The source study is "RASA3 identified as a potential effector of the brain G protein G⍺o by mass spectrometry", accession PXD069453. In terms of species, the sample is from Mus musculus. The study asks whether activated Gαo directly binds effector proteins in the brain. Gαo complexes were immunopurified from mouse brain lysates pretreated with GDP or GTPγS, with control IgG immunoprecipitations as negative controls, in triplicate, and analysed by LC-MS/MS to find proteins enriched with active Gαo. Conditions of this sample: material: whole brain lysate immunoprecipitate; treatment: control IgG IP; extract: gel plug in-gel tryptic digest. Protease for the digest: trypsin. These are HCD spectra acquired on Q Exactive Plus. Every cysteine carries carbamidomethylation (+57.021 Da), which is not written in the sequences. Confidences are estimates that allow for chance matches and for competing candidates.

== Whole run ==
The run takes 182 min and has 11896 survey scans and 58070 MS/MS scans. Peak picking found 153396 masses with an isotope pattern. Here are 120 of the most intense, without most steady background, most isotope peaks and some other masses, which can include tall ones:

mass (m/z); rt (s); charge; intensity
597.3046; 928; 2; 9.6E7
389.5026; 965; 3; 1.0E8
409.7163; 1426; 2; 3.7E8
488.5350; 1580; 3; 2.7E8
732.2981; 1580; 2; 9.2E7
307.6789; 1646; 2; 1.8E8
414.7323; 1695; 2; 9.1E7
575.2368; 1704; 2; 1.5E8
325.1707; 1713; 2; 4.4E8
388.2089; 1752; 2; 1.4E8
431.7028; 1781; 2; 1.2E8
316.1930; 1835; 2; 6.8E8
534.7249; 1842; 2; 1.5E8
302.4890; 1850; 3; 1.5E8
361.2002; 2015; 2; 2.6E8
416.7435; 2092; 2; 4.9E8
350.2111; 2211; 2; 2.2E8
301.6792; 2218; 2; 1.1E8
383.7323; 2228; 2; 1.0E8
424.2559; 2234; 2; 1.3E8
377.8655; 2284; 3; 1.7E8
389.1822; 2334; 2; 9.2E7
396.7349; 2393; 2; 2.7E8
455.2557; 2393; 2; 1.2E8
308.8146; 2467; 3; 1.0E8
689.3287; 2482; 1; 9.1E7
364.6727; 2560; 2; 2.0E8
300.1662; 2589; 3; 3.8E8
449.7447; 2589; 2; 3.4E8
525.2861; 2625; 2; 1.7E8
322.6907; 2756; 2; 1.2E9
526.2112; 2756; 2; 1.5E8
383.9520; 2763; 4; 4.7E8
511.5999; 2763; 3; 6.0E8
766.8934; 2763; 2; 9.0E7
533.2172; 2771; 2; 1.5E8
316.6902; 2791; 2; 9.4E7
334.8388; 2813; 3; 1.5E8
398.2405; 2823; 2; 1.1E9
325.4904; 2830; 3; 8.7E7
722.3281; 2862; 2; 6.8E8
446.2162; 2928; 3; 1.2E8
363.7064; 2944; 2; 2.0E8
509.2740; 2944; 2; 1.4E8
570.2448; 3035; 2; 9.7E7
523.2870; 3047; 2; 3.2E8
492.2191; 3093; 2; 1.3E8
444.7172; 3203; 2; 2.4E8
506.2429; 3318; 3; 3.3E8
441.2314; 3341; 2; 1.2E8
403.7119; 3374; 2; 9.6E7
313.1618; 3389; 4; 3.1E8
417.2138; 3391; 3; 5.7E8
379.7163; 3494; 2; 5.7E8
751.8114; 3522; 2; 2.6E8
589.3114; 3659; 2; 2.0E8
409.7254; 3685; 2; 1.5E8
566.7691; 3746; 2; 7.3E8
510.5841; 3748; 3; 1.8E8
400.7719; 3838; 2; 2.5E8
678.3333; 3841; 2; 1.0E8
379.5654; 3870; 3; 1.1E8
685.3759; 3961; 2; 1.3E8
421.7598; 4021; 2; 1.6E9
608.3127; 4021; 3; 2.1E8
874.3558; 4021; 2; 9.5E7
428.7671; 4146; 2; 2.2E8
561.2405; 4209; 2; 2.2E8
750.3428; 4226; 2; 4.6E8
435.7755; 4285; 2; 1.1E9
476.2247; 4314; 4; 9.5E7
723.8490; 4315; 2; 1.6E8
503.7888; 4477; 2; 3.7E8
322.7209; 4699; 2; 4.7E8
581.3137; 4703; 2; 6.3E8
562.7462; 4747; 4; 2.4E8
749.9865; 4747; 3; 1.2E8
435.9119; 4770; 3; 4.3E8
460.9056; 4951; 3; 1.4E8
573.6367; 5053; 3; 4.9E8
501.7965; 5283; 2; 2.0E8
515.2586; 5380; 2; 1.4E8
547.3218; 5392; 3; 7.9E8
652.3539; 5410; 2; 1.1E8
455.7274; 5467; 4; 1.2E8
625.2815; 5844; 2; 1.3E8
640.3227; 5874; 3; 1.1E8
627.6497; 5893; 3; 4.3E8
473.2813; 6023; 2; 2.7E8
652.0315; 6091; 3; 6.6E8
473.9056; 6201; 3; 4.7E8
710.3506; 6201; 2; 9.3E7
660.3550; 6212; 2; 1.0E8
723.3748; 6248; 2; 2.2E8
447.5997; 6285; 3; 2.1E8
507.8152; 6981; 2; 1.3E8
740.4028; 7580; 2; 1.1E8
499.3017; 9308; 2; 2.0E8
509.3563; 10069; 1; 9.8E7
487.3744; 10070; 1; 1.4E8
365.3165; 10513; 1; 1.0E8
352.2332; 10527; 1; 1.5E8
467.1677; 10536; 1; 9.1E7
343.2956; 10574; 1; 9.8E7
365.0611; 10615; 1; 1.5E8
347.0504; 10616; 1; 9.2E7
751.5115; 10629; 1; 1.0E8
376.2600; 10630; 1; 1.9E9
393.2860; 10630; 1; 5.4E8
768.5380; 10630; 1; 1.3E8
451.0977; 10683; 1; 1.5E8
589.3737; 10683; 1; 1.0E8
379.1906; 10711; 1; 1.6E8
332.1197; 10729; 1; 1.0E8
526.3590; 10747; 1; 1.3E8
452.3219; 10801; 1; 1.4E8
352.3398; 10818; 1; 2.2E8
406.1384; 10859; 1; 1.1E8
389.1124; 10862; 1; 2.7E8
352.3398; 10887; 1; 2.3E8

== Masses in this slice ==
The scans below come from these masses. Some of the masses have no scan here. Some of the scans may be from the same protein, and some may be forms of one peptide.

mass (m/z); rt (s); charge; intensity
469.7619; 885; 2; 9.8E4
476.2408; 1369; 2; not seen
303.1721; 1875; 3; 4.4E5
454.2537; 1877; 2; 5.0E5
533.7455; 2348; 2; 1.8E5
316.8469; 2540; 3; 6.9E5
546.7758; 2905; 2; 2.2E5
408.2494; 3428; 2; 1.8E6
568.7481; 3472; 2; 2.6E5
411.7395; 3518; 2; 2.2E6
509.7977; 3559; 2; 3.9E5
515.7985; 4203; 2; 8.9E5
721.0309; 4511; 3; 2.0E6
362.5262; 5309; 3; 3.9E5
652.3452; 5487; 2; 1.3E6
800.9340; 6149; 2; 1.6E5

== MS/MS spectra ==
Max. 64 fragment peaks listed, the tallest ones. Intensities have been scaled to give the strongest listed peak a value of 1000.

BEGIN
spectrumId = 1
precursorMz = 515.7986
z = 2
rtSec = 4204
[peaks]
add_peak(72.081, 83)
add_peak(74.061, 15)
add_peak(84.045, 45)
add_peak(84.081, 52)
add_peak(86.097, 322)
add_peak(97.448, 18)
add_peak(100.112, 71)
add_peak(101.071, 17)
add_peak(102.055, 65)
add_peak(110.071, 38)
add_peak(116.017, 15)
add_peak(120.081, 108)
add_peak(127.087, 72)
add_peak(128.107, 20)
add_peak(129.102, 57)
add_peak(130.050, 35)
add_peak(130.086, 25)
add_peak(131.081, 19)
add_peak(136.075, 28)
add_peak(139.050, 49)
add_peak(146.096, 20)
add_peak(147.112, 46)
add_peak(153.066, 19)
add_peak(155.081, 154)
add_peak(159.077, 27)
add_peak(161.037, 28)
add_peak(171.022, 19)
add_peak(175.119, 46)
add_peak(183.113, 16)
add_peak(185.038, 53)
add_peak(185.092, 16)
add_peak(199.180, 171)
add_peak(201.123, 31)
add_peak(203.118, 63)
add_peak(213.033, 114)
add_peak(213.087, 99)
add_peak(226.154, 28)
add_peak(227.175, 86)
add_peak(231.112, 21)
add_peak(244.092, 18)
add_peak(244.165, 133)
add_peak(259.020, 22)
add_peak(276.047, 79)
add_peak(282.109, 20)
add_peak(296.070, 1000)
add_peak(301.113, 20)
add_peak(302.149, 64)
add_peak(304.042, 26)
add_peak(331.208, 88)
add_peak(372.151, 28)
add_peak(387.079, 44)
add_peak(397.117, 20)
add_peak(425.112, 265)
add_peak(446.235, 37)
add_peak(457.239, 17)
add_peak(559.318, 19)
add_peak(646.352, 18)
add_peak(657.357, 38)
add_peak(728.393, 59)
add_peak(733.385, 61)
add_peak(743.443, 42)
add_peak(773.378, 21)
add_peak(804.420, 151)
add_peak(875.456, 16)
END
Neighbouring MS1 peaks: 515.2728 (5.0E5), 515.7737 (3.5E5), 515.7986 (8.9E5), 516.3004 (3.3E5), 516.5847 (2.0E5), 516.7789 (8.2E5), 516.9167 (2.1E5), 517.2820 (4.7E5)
Assignments: 72.081 -> immonium V, 86.097 -> immonium L/I, 175.119 -> y1, 199.180 -> a2, 227.175 -> b2, 331.208 -> y3, 446.235 -> y4, 559.318 -> y5, 646.352 -> y6, 733.385 -> y7, 804.420 -> y8
Assignment: LLASSIN(deam)GVR (highly likely, 95%)

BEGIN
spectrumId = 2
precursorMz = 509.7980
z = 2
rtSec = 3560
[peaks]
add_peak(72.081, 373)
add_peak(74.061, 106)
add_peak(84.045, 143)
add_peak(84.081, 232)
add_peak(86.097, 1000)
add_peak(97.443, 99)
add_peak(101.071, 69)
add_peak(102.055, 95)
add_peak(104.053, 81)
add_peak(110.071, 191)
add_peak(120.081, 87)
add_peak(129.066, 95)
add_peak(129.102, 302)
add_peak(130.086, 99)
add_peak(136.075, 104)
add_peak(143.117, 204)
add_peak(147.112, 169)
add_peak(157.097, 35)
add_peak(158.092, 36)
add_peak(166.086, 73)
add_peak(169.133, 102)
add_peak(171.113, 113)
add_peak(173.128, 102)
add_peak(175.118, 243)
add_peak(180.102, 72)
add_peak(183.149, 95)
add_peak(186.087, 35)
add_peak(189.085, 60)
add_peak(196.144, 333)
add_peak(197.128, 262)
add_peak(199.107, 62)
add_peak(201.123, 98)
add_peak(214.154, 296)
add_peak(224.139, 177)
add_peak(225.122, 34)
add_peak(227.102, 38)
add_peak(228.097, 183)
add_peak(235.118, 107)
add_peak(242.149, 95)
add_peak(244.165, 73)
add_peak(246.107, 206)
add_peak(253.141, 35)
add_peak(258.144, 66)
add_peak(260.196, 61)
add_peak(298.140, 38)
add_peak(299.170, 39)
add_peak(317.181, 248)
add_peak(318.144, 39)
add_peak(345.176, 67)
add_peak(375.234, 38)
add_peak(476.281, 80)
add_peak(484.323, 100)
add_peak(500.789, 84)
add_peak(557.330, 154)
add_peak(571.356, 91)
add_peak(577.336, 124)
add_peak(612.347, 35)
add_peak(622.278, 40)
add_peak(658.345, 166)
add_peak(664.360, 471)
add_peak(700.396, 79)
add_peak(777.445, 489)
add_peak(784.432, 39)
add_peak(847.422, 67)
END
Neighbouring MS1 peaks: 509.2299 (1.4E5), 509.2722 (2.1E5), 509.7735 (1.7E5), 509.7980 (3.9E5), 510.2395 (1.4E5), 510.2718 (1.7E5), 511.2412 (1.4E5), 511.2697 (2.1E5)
Assignments: 72.081 -> immonium V, 74.061 -> immonium T, 84.045 -> immonium Q-NH3, 86.097 -> immonium L/I, 101.071 -> a1, 158.092 -> y1-NH3, 175.118 -> y1, 214.154 -> a2, 224.139 -> b2-H2O, 225.122 -> b2-NH3, 242.149 -> b2, 375.234 -> y3, 476.281 -> y4, 500.789 -> precursor-H2O 2+, 664.360 -> y6, 777.445 -> y7
Assignment: QILSTTTVR (almost certain, 99%)

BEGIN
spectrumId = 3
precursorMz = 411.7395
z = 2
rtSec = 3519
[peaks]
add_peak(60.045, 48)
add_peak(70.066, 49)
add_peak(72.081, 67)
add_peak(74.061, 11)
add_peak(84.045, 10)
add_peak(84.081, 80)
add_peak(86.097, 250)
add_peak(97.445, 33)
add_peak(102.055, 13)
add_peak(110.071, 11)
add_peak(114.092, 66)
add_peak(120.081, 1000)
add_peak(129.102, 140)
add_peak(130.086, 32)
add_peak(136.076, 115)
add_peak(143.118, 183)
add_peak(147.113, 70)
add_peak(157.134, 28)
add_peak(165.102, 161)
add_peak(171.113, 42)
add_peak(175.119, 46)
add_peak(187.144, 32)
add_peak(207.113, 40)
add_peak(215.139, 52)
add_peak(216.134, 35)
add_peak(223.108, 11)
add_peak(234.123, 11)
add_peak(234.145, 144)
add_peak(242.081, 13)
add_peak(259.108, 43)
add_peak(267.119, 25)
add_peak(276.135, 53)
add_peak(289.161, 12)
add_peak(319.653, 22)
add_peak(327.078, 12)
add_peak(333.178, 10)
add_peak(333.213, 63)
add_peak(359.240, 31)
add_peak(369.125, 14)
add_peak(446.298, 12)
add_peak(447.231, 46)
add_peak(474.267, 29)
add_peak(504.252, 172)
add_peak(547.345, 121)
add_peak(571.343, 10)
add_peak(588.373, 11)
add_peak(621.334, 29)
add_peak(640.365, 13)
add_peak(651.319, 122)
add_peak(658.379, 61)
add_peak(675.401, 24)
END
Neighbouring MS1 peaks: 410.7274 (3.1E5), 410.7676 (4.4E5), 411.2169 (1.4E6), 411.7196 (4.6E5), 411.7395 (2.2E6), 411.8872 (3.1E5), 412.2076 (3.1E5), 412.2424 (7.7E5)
Assignments: 60.045 -> immonium S, 72.081 -> immonium V, 74.061 -> immonium T, 84.045 -> immonium Q-NH3, 84.081 -> immonium K-NH3, 86.097 -> immonium L/I, 120.081 -> immonium F, 129.102 -> y1-H2O, 130.086 -> y1-NH3, 147.113 -> y1, 215.139 -> y4-NH3 2+, 216.134 -> y2-H2O, 234.145 -> y2, 259.108 -> b2-NH3, 276.135 -> b2, 333.213 -> y3, 446.298 -> y4, 547.345 -> y5, 658.379 -> y6-NH3, 675.401 -> y6
Assignment: FQTLVSK (almost certain, 99%)

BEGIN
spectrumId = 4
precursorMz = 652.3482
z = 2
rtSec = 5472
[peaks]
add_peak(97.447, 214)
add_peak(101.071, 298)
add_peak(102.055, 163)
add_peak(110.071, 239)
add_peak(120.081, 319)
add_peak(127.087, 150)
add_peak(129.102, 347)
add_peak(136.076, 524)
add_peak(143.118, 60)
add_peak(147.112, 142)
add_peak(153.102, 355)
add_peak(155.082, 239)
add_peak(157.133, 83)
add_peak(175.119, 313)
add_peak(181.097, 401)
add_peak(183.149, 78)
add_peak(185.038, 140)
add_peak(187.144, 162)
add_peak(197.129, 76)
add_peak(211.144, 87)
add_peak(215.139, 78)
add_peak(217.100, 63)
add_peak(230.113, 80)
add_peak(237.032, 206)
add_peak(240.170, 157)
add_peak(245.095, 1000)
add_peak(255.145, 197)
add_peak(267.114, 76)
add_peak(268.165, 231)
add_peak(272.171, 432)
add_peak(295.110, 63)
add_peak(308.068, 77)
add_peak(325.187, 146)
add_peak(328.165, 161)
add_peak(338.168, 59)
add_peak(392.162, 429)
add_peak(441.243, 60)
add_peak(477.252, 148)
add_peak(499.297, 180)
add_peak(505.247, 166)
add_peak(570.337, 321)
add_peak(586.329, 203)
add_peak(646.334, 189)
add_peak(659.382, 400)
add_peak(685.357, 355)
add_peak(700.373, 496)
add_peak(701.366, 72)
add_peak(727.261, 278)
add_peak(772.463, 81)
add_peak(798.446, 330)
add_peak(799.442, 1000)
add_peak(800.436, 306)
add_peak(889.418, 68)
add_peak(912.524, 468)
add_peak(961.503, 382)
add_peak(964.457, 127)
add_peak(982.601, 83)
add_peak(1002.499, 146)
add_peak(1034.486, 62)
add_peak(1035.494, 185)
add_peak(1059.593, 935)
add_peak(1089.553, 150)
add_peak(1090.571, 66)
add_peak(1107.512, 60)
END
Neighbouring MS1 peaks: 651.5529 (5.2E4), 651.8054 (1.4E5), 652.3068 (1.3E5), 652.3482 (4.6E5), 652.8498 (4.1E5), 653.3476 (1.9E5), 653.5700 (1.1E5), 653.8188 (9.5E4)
Assignments: 120.081 -> immonium F, 175.119 -> y1, 181.097 -> b2-CH4SO, 217.100 -> a2, 245.095 -> b2, 255.145 -> y2-NH3, 272.171 -> y2, 328.165 -> b3-CH4SO, 392.162 -> b3, 477.252 -> a4, 505.247 -> b4, 586.329 -> y5, 700.373 -> y6, 799.442 -> y7, 912.524 -> y8, 1059.593 -> y9
Assignment: PM(ox)FIVNTNVPR (less likely, 35%)

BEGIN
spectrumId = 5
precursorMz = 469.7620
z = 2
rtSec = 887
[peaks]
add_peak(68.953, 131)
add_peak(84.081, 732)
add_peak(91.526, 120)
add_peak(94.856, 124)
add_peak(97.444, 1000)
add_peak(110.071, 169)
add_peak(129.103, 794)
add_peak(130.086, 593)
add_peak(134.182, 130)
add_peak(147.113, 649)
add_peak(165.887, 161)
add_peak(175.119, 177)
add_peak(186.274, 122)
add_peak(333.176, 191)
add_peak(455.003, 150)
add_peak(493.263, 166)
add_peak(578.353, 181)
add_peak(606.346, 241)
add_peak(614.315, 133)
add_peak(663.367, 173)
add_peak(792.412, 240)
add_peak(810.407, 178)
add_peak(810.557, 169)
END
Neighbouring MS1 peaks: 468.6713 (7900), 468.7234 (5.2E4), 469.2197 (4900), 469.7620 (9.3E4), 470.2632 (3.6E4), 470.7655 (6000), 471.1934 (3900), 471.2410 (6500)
Assignments: 84.081 -> immonium K-NH3, 110.071 -> immonium H, 129.103 -> y1-H2O, 130.086 -> y1-NH3, 147.113 -> y1, 333.176 -> y3, 493.263 -> b4, 578.353 -> a5, 606.346 -> b5, 663.367 -> b6, 792.412 -> b7
Assignment: RHQAIGEK (more likely than not, 75%)

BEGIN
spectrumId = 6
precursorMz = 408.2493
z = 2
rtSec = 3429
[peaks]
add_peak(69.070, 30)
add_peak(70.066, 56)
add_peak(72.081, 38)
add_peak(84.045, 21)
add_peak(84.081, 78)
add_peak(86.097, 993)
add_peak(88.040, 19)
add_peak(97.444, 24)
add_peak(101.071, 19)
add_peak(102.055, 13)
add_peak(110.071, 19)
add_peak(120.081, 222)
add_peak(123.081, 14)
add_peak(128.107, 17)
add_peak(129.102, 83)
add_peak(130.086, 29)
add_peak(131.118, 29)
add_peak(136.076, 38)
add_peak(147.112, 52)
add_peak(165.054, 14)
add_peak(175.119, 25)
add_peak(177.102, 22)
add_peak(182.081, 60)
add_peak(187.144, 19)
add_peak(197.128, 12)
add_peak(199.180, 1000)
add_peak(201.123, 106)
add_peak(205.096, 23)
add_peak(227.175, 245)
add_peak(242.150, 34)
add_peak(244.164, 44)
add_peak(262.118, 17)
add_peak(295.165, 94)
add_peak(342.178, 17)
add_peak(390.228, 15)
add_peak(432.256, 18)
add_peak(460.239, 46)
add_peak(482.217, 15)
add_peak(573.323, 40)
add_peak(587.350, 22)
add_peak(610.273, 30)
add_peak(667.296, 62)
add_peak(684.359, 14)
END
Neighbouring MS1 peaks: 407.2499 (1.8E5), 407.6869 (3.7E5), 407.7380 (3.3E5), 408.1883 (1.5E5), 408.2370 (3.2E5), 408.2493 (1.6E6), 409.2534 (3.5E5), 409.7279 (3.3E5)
Assignments: no assignments
Assignment: no peptide assigned

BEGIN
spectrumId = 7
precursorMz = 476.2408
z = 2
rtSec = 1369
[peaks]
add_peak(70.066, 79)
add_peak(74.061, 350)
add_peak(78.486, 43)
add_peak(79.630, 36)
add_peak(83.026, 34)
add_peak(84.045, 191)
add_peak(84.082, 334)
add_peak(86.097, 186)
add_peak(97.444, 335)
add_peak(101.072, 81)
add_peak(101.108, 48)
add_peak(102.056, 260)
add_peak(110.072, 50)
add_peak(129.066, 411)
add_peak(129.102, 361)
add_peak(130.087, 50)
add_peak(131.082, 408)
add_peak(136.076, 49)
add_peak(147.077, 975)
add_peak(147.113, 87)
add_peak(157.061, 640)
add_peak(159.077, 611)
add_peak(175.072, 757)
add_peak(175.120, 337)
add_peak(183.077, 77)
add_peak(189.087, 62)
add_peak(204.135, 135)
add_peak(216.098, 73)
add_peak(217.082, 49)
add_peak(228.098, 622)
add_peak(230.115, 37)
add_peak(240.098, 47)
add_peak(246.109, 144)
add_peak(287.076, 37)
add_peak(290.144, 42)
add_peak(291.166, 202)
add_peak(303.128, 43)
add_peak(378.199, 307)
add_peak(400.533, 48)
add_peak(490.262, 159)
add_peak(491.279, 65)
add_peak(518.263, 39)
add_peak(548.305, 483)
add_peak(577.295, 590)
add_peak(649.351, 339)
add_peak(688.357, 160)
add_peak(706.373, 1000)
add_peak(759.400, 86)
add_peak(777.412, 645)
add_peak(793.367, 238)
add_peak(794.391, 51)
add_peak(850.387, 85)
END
Assignments: 74.061 -> immonium T, 84.082 -> immonium K-NH3, 86.097 -> immonium L/I, 101.072 -> internal-AG-CO, 101.108 -> immonium K, 129.066 -> internal-AG, 129.102 -> y1-H2O, 130.087 -> y1-NH3, 131.082 -> internal-SA-CO, 147.077 -> a2, 147.113 -> y1, 157.061 -> b2-H2O, 159.077 -> internal-SA, 175.072 -> b2, 204.135 -> y2, 216.098 -> internal-SAG, 228.098 -> b3-H2O, 230.115 -> internal-AGT, 246.109 -> b3, 291.166 -> y3, 303.128 -> b4, 378.199 -> y4, 491.279 -> y5, 548.305 -> y6, 649.351 -> y7, 688.357 -> y8-H2O, 706.373 -> y8, 759.400 -> y9-H2O, 777.412 -> y9
Assignment: SSAGTGLSSGK (almost certain, 99%)

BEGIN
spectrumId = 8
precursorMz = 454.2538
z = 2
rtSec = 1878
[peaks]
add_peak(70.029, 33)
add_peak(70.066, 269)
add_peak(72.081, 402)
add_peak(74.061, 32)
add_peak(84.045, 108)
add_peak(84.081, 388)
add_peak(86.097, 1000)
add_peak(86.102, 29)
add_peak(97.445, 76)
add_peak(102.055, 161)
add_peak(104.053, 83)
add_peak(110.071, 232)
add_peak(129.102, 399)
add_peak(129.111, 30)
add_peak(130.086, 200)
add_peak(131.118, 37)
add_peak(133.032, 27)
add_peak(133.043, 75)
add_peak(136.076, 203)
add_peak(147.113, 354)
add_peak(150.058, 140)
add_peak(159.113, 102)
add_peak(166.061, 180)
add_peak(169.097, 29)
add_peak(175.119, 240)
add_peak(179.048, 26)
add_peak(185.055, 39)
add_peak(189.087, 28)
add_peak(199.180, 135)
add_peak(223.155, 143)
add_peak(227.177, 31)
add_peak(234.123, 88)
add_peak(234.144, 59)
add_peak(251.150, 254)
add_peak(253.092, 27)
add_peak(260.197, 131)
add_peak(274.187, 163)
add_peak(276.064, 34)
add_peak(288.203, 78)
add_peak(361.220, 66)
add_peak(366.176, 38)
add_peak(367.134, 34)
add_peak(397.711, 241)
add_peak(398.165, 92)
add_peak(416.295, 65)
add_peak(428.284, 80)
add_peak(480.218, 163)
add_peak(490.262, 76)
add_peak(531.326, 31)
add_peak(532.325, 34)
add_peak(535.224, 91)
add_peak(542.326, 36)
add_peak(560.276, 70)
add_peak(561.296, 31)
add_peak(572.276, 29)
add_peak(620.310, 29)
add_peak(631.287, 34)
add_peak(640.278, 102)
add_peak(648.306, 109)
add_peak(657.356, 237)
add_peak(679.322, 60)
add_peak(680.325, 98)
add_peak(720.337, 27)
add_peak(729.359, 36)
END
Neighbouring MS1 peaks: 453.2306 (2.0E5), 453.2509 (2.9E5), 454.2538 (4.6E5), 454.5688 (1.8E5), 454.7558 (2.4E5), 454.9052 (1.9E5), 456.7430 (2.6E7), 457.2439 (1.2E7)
Assignments: 70.066 -> immonium P, 84.081 -> immonium K-NH3, 86.097 -> immonium L/I, 110.071 -> immonium H, 129.102 -> y1-H2O, 130.086 -> y1-NH3, 147.113 -> y1, 169.097 -> internal-PA, 223.155 -> a2, 251.150 -> b2, 253.092 -> internal-HD, 260.197 -> y2, 366.176 -> b3, 367.134 -> internal-HDN, 397.711 -> y7 2+, 398.165 -> internal-DNPA, 428.284 -> y4, 480.218 -> b4, 542.326 -> y5, 620.310 -> a6, 631.287 -> b6-NH3, 648.306 -> b6, 657.356 -> y6
Assignment: LHDNPALK (almost certain, 99%)

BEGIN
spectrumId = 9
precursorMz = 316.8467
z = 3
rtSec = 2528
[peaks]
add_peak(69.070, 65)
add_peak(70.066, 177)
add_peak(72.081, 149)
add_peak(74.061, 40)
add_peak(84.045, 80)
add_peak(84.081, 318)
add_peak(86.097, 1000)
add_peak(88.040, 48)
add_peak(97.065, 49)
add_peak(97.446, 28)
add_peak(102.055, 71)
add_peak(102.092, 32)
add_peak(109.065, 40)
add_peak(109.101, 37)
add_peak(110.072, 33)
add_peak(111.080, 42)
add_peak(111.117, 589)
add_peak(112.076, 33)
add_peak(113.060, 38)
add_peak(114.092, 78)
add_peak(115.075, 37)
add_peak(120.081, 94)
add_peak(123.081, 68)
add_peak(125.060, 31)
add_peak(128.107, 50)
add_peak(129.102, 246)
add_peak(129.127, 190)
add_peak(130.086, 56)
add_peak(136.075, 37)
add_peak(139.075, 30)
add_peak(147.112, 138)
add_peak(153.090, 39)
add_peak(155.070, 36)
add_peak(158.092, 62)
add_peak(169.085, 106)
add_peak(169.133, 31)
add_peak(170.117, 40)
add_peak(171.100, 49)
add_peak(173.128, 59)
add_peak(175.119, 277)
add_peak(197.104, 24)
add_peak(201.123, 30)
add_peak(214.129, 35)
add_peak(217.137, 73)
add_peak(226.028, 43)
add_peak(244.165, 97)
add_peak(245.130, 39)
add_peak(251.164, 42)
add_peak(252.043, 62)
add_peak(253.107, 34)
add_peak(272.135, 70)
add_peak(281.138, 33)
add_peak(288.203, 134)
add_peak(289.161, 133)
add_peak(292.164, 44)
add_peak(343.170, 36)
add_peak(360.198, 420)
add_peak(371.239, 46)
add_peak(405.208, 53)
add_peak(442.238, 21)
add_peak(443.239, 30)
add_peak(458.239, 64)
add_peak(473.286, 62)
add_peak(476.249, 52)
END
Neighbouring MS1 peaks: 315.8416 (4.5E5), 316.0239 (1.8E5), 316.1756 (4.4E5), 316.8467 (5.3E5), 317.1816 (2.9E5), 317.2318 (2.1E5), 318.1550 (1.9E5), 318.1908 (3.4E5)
Assignments: 70.066 -> immonium P, 84.081 -> immonium K-NH3, 86.097 -> immonium L/I, 136.075 -> immonium Y, 158.092 -> y1-NH3, 175.119 -> y1, 272.135 -> y2-NH3, 289.161 -> y2, 292.164 -> b2, 343.170 -> y3-NH3, 360.198 -> y3, 458.239 -> b4-H2O, 473.286 -> y4, 476.249 -> b4
Assignment: KYPSLANR (almost certain, 99%)

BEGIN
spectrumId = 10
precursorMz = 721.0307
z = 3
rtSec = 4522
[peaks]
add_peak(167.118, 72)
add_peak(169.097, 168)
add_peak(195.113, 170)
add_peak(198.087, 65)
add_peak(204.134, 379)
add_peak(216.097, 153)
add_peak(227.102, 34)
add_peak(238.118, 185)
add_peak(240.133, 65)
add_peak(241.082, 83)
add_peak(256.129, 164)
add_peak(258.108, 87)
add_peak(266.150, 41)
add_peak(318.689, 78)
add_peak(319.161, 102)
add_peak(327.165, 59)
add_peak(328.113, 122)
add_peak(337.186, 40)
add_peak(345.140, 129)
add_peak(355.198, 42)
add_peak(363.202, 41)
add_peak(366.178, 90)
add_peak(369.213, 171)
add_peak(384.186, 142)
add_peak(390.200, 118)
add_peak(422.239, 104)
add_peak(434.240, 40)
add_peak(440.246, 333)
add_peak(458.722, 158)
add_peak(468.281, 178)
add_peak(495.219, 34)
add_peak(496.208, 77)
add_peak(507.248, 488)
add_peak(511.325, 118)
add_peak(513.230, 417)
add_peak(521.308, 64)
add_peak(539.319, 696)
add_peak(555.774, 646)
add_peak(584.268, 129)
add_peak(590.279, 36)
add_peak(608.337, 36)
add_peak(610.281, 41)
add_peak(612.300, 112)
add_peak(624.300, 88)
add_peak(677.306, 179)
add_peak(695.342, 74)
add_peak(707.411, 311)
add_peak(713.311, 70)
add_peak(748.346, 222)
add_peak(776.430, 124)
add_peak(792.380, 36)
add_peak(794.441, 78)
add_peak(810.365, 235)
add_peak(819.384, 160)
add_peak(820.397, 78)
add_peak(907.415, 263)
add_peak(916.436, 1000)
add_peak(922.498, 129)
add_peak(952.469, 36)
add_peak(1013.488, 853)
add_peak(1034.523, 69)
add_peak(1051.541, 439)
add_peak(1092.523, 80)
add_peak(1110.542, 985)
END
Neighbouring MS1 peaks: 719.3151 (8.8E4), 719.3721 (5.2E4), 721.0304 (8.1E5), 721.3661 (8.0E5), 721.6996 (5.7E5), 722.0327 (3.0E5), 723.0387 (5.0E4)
Assignments: 167.118 -> internal-PP-CO, 169.097 -> internal-AP, 195.113 -> internal-PP, 198.087 -> internal-SQ-H2O, 204.134 -> y2, 216.097 -> internal-SQ, 227.102 -> internal-EP, 238.118 -> internal-PSA-H2O, 240.133 -> internal-APA, 256.129 -> internal-PSA, 258.108 -> internal-QE, 266.150 -> b3-H2O, 319.161 -> y3, 327.165 -> internal-APAS, 337.186 -> b4-H2O, 345.140 -> internal-SQE, 355.198 -> b4, 363.202 -> internal-PPPA, 369.213 -> internal-PSAL, 384.186 -> internal-PASQ, 390.200 -> y4, 434.240 -> internal-PPPAA, 458.722 -> y10 2+, 468.281 -> b5, 507.248 -> y11 2+, 511.325 -> a6, 513.230 -> internal-PASQE, 521.308 -> b6-H2O, 539.319 -> b6, 555.774 -> y12 2+, 590.279 -> y6, 610.281 -> internal-PASQEP, 677.306 -> y7, 707.411 -> b8, 748.346 -> y8, 776.430 -> b9-H2O, 794.441 -> b9, 819.384 -> y9, 916.436 -> y10, 922.498 -> b10, 1013.488 -> y11, 1034.523 -> b11-NH3, 1051.541 -> b11, 1092.523 -> y12-H2O, 1110.542 -> y12
Assignment: VPSALAPASQEPPPAASAEADGK (almost certain, 98%)

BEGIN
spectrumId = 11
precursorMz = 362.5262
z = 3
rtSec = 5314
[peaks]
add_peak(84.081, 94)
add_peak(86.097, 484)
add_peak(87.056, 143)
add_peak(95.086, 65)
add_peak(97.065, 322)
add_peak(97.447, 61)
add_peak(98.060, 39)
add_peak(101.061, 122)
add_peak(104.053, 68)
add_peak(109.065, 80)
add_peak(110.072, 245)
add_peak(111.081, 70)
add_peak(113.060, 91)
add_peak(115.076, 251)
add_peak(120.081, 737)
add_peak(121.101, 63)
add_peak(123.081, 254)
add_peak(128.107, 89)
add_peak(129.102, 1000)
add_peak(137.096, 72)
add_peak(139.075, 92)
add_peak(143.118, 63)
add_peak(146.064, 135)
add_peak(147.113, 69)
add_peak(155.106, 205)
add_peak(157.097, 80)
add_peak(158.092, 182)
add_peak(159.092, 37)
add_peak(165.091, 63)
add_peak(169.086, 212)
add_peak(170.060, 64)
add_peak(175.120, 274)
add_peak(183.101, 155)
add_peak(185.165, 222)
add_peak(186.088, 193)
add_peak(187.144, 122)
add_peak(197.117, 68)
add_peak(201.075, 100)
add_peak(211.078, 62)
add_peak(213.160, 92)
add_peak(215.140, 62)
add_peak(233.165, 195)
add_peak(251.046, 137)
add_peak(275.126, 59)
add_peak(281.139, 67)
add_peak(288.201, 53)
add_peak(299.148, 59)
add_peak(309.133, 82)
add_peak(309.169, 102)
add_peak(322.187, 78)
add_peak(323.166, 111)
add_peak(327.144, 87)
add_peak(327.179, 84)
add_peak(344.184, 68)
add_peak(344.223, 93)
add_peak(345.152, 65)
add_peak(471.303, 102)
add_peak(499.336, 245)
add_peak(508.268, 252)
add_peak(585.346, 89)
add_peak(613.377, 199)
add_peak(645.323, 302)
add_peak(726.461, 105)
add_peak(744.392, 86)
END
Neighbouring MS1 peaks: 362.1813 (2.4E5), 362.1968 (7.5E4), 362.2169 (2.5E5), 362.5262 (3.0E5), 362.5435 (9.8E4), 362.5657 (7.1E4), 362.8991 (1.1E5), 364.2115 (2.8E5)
Assignments: 87.056 -> immonium N, 110.072 -> immonium H, 120.081 -> immonium F, 129.102 -> a2, 157.097 -> b2, 158.092 -> y1-NH3, 159.092 -> immonium W, 175.120 -> y1, 281.139 -> b6-NH3 2+, 322.187 -> y2, 323.166 -> y4 2+, 508.268 -> y3, 645.323 -> y4, 744.392 -> y5
Assignment: GVNAVHWFR (almost certain, 99%)

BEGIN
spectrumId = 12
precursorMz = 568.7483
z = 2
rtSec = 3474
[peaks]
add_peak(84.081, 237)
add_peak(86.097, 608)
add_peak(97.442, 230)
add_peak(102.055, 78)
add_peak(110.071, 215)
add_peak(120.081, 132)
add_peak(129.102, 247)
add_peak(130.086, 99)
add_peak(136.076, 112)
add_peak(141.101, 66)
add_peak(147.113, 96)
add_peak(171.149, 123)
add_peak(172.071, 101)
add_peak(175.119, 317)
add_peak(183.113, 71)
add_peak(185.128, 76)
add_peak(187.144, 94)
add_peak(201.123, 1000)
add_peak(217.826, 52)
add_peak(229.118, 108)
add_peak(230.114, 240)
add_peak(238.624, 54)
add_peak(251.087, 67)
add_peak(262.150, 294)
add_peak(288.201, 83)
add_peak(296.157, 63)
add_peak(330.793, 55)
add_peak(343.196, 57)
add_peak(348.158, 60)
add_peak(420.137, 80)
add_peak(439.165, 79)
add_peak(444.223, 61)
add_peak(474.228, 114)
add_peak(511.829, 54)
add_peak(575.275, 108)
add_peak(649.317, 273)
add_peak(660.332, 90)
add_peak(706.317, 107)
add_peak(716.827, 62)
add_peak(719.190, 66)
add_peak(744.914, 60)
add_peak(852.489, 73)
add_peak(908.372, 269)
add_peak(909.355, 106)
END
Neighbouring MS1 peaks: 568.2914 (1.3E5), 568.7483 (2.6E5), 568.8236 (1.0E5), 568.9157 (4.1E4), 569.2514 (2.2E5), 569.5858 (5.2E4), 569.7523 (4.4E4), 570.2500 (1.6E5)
Assignments: 86.097 -> immonium L/I, 175.119 -> y1, 201.123 -> a2, 229.118 -> b2, 262.150 -> y2, 474.228 -> y4, 575.275 -> y5, 706.317 -> y6, 908.372 -> y8
Assignment: DISDMTPDSR (almost certain, 99%)

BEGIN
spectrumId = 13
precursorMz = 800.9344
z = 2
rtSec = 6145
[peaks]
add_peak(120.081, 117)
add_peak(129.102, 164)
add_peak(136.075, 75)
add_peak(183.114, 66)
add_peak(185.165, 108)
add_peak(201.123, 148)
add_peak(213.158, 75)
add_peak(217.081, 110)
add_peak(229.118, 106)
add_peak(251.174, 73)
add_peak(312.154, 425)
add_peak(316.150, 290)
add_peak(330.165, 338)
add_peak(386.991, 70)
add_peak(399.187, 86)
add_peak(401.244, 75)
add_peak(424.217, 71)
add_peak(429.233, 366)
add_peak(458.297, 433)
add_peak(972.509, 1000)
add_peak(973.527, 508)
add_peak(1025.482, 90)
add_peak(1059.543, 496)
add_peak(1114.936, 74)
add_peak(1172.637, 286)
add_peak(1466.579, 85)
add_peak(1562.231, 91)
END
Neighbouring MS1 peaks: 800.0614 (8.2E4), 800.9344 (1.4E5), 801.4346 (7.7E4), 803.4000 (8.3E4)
Assignments: 129.102 -> y1-H2O, 183.114 -> b2-H2O, 185.165 -> internal-VL-CO, 201.123 -> b2, 213.158 -> internal-VL, 217.081 -> internal-SE, 229.118 -> internal-EV, 312.154 -> b3-H2O, 316.150 -> internal-SEV, 330.165 -> b3, 429.233 -> b4, 458.297 -> y4, 972.509 -> y9, 1059.543 -> y10, 1172.637 -> y11
Assignment: ISEVLSPGTVCPLTK (highly likely, 90%)

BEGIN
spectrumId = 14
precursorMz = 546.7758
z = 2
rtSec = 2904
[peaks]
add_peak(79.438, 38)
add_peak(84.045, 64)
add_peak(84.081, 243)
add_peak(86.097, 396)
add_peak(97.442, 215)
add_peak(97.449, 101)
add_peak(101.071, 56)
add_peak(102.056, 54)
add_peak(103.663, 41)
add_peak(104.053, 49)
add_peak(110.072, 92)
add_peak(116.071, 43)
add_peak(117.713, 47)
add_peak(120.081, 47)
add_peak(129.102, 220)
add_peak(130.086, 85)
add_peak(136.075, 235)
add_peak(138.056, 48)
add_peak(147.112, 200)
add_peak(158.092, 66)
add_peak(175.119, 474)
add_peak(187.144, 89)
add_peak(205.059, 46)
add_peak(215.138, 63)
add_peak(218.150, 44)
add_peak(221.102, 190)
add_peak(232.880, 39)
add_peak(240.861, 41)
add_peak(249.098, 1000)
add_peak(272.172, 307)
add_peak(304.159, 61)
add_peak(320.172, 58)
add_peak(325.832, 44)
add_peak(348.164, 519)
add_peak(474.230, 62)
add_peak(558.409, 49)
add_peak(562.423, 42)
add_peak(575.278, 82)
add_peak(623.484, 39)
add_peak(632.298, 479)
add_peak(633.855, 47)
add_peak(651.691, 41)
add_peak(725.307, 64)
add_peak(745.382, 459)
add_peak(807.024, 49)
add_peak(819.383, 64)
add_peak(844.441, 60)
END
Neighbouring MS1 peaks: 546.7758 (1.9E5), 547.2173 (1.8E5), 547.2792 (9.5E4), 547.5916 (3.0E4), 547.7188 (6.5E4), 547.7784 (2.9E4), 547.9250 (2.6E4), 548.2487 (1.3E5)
Assignments: 84.045 -> a1, 86.097 -> immonium L/I, 101.071 -> immonium Q, 110.072 -> immonium H, 158.092 -> y1-NH3, 175.119 -> y1, 221.102 -> a2, 249.098 -> b2, 320.172 -> a3, 348.164 -> b3, 474.230 -> y4, 575.278 -> y5, 632.298 -> y6, 745.382 -> y7
Assignment: (pyro)-QHVLGTSPDR (almost certain, 99%)

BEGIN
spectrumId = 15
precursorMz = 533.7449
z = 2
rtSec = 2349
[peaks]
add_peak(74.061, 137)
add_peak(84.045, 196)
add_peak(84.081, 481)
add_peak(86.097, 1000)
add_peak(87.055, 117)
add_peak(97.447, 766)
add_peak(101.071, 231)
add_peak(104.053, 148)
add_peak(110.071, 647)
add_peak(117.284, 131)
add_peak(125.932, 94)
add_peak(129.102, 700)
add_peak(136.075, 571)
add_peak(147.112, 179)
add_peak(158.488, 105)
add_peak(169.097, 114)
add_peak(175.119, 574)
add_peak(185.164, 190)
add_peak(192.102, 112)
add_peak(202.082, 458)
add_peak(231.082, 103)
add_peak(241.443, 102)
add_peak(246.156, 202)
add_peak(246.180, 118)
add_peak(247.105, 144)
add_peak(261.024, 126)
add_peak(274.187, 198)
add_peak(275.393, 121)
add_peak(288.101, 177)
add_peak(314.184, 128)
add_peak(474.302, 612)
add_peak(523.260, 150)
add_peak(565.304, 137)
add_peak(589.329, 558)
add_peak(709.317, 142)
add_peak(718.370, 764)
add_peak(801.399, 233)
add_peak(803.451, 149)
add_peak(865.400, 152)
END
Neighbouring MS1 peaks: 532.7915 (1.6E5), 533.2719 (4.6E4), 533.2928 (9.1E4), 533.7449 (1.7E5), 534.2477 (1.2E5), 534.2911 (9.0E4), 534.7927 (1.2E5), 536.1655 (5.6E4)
Assignments: 84.045 -> immonium E-H2O, 86.097 -> immonium L/I, 87.055 -> immonium N, 104.053 -> immonium M, 175.119 -> y1, 202.082 -> b2, 274.187 -> y2, 474.302 -> y4, 589.329 -> y5, 718.370 -> y6, 865.400 -> y7
Assignment: SNM(ox)EDSIVR (almost certain, 99%)

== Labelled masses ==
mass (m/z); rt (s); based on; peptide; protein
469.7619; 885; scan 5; RHQAIGEK (uncertain); Taok2 (or a close relative), if the peptide is right
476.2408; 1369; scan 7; SSAGTGLSSGK; Cry1
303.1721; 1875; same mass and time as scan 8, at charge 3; LHDNPALK; Cry1
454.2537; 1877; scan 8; LHDNPALK; Cry1
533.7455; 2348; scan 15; SNM(ox)EDSIVR; Cul5
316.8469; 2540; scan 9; KYPSLANR; Dnm1l
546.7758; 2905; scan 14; (pyro)-QHVLGTSPDR; Them6
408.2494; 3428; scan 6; unlabelled; -
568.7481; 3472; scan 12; DISDMTPDSR; Trappc12
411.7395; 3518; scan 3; FQTLVSK; Cry1
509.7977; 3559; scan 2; QILSTTTVR; Slc17a6
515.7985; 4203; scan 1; LLASSIN(deam)GVR; Trim32
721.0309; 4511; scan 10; VPSALAPASQEPPPAASAEADGK; Dnm1l
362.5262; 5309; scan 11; GVNAVHWFR; Cry1
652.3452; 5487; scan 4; PM(ox)FIVNTNVPR (only a guess); Mif, if the peptide is right
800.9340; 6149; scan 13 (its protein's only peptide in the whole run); ISEVLSPGTVCPLTK; Serpinb8 (rests on one peptide)

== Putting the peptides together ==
- Scans 3, 7, 8 and 11: 4 peptides of Cryptochrome-1 (Cry1, P97784). These scans cover residues 2-10, 15-22, 153-159 and 575-585 of its 606 residues.
- Scans 9 and 10: 2 peptides of Dynamin-1-like protein (Dnm1l, Q8K1M6). These scans cover residues 272-279 and 536-558 of its 736 residues.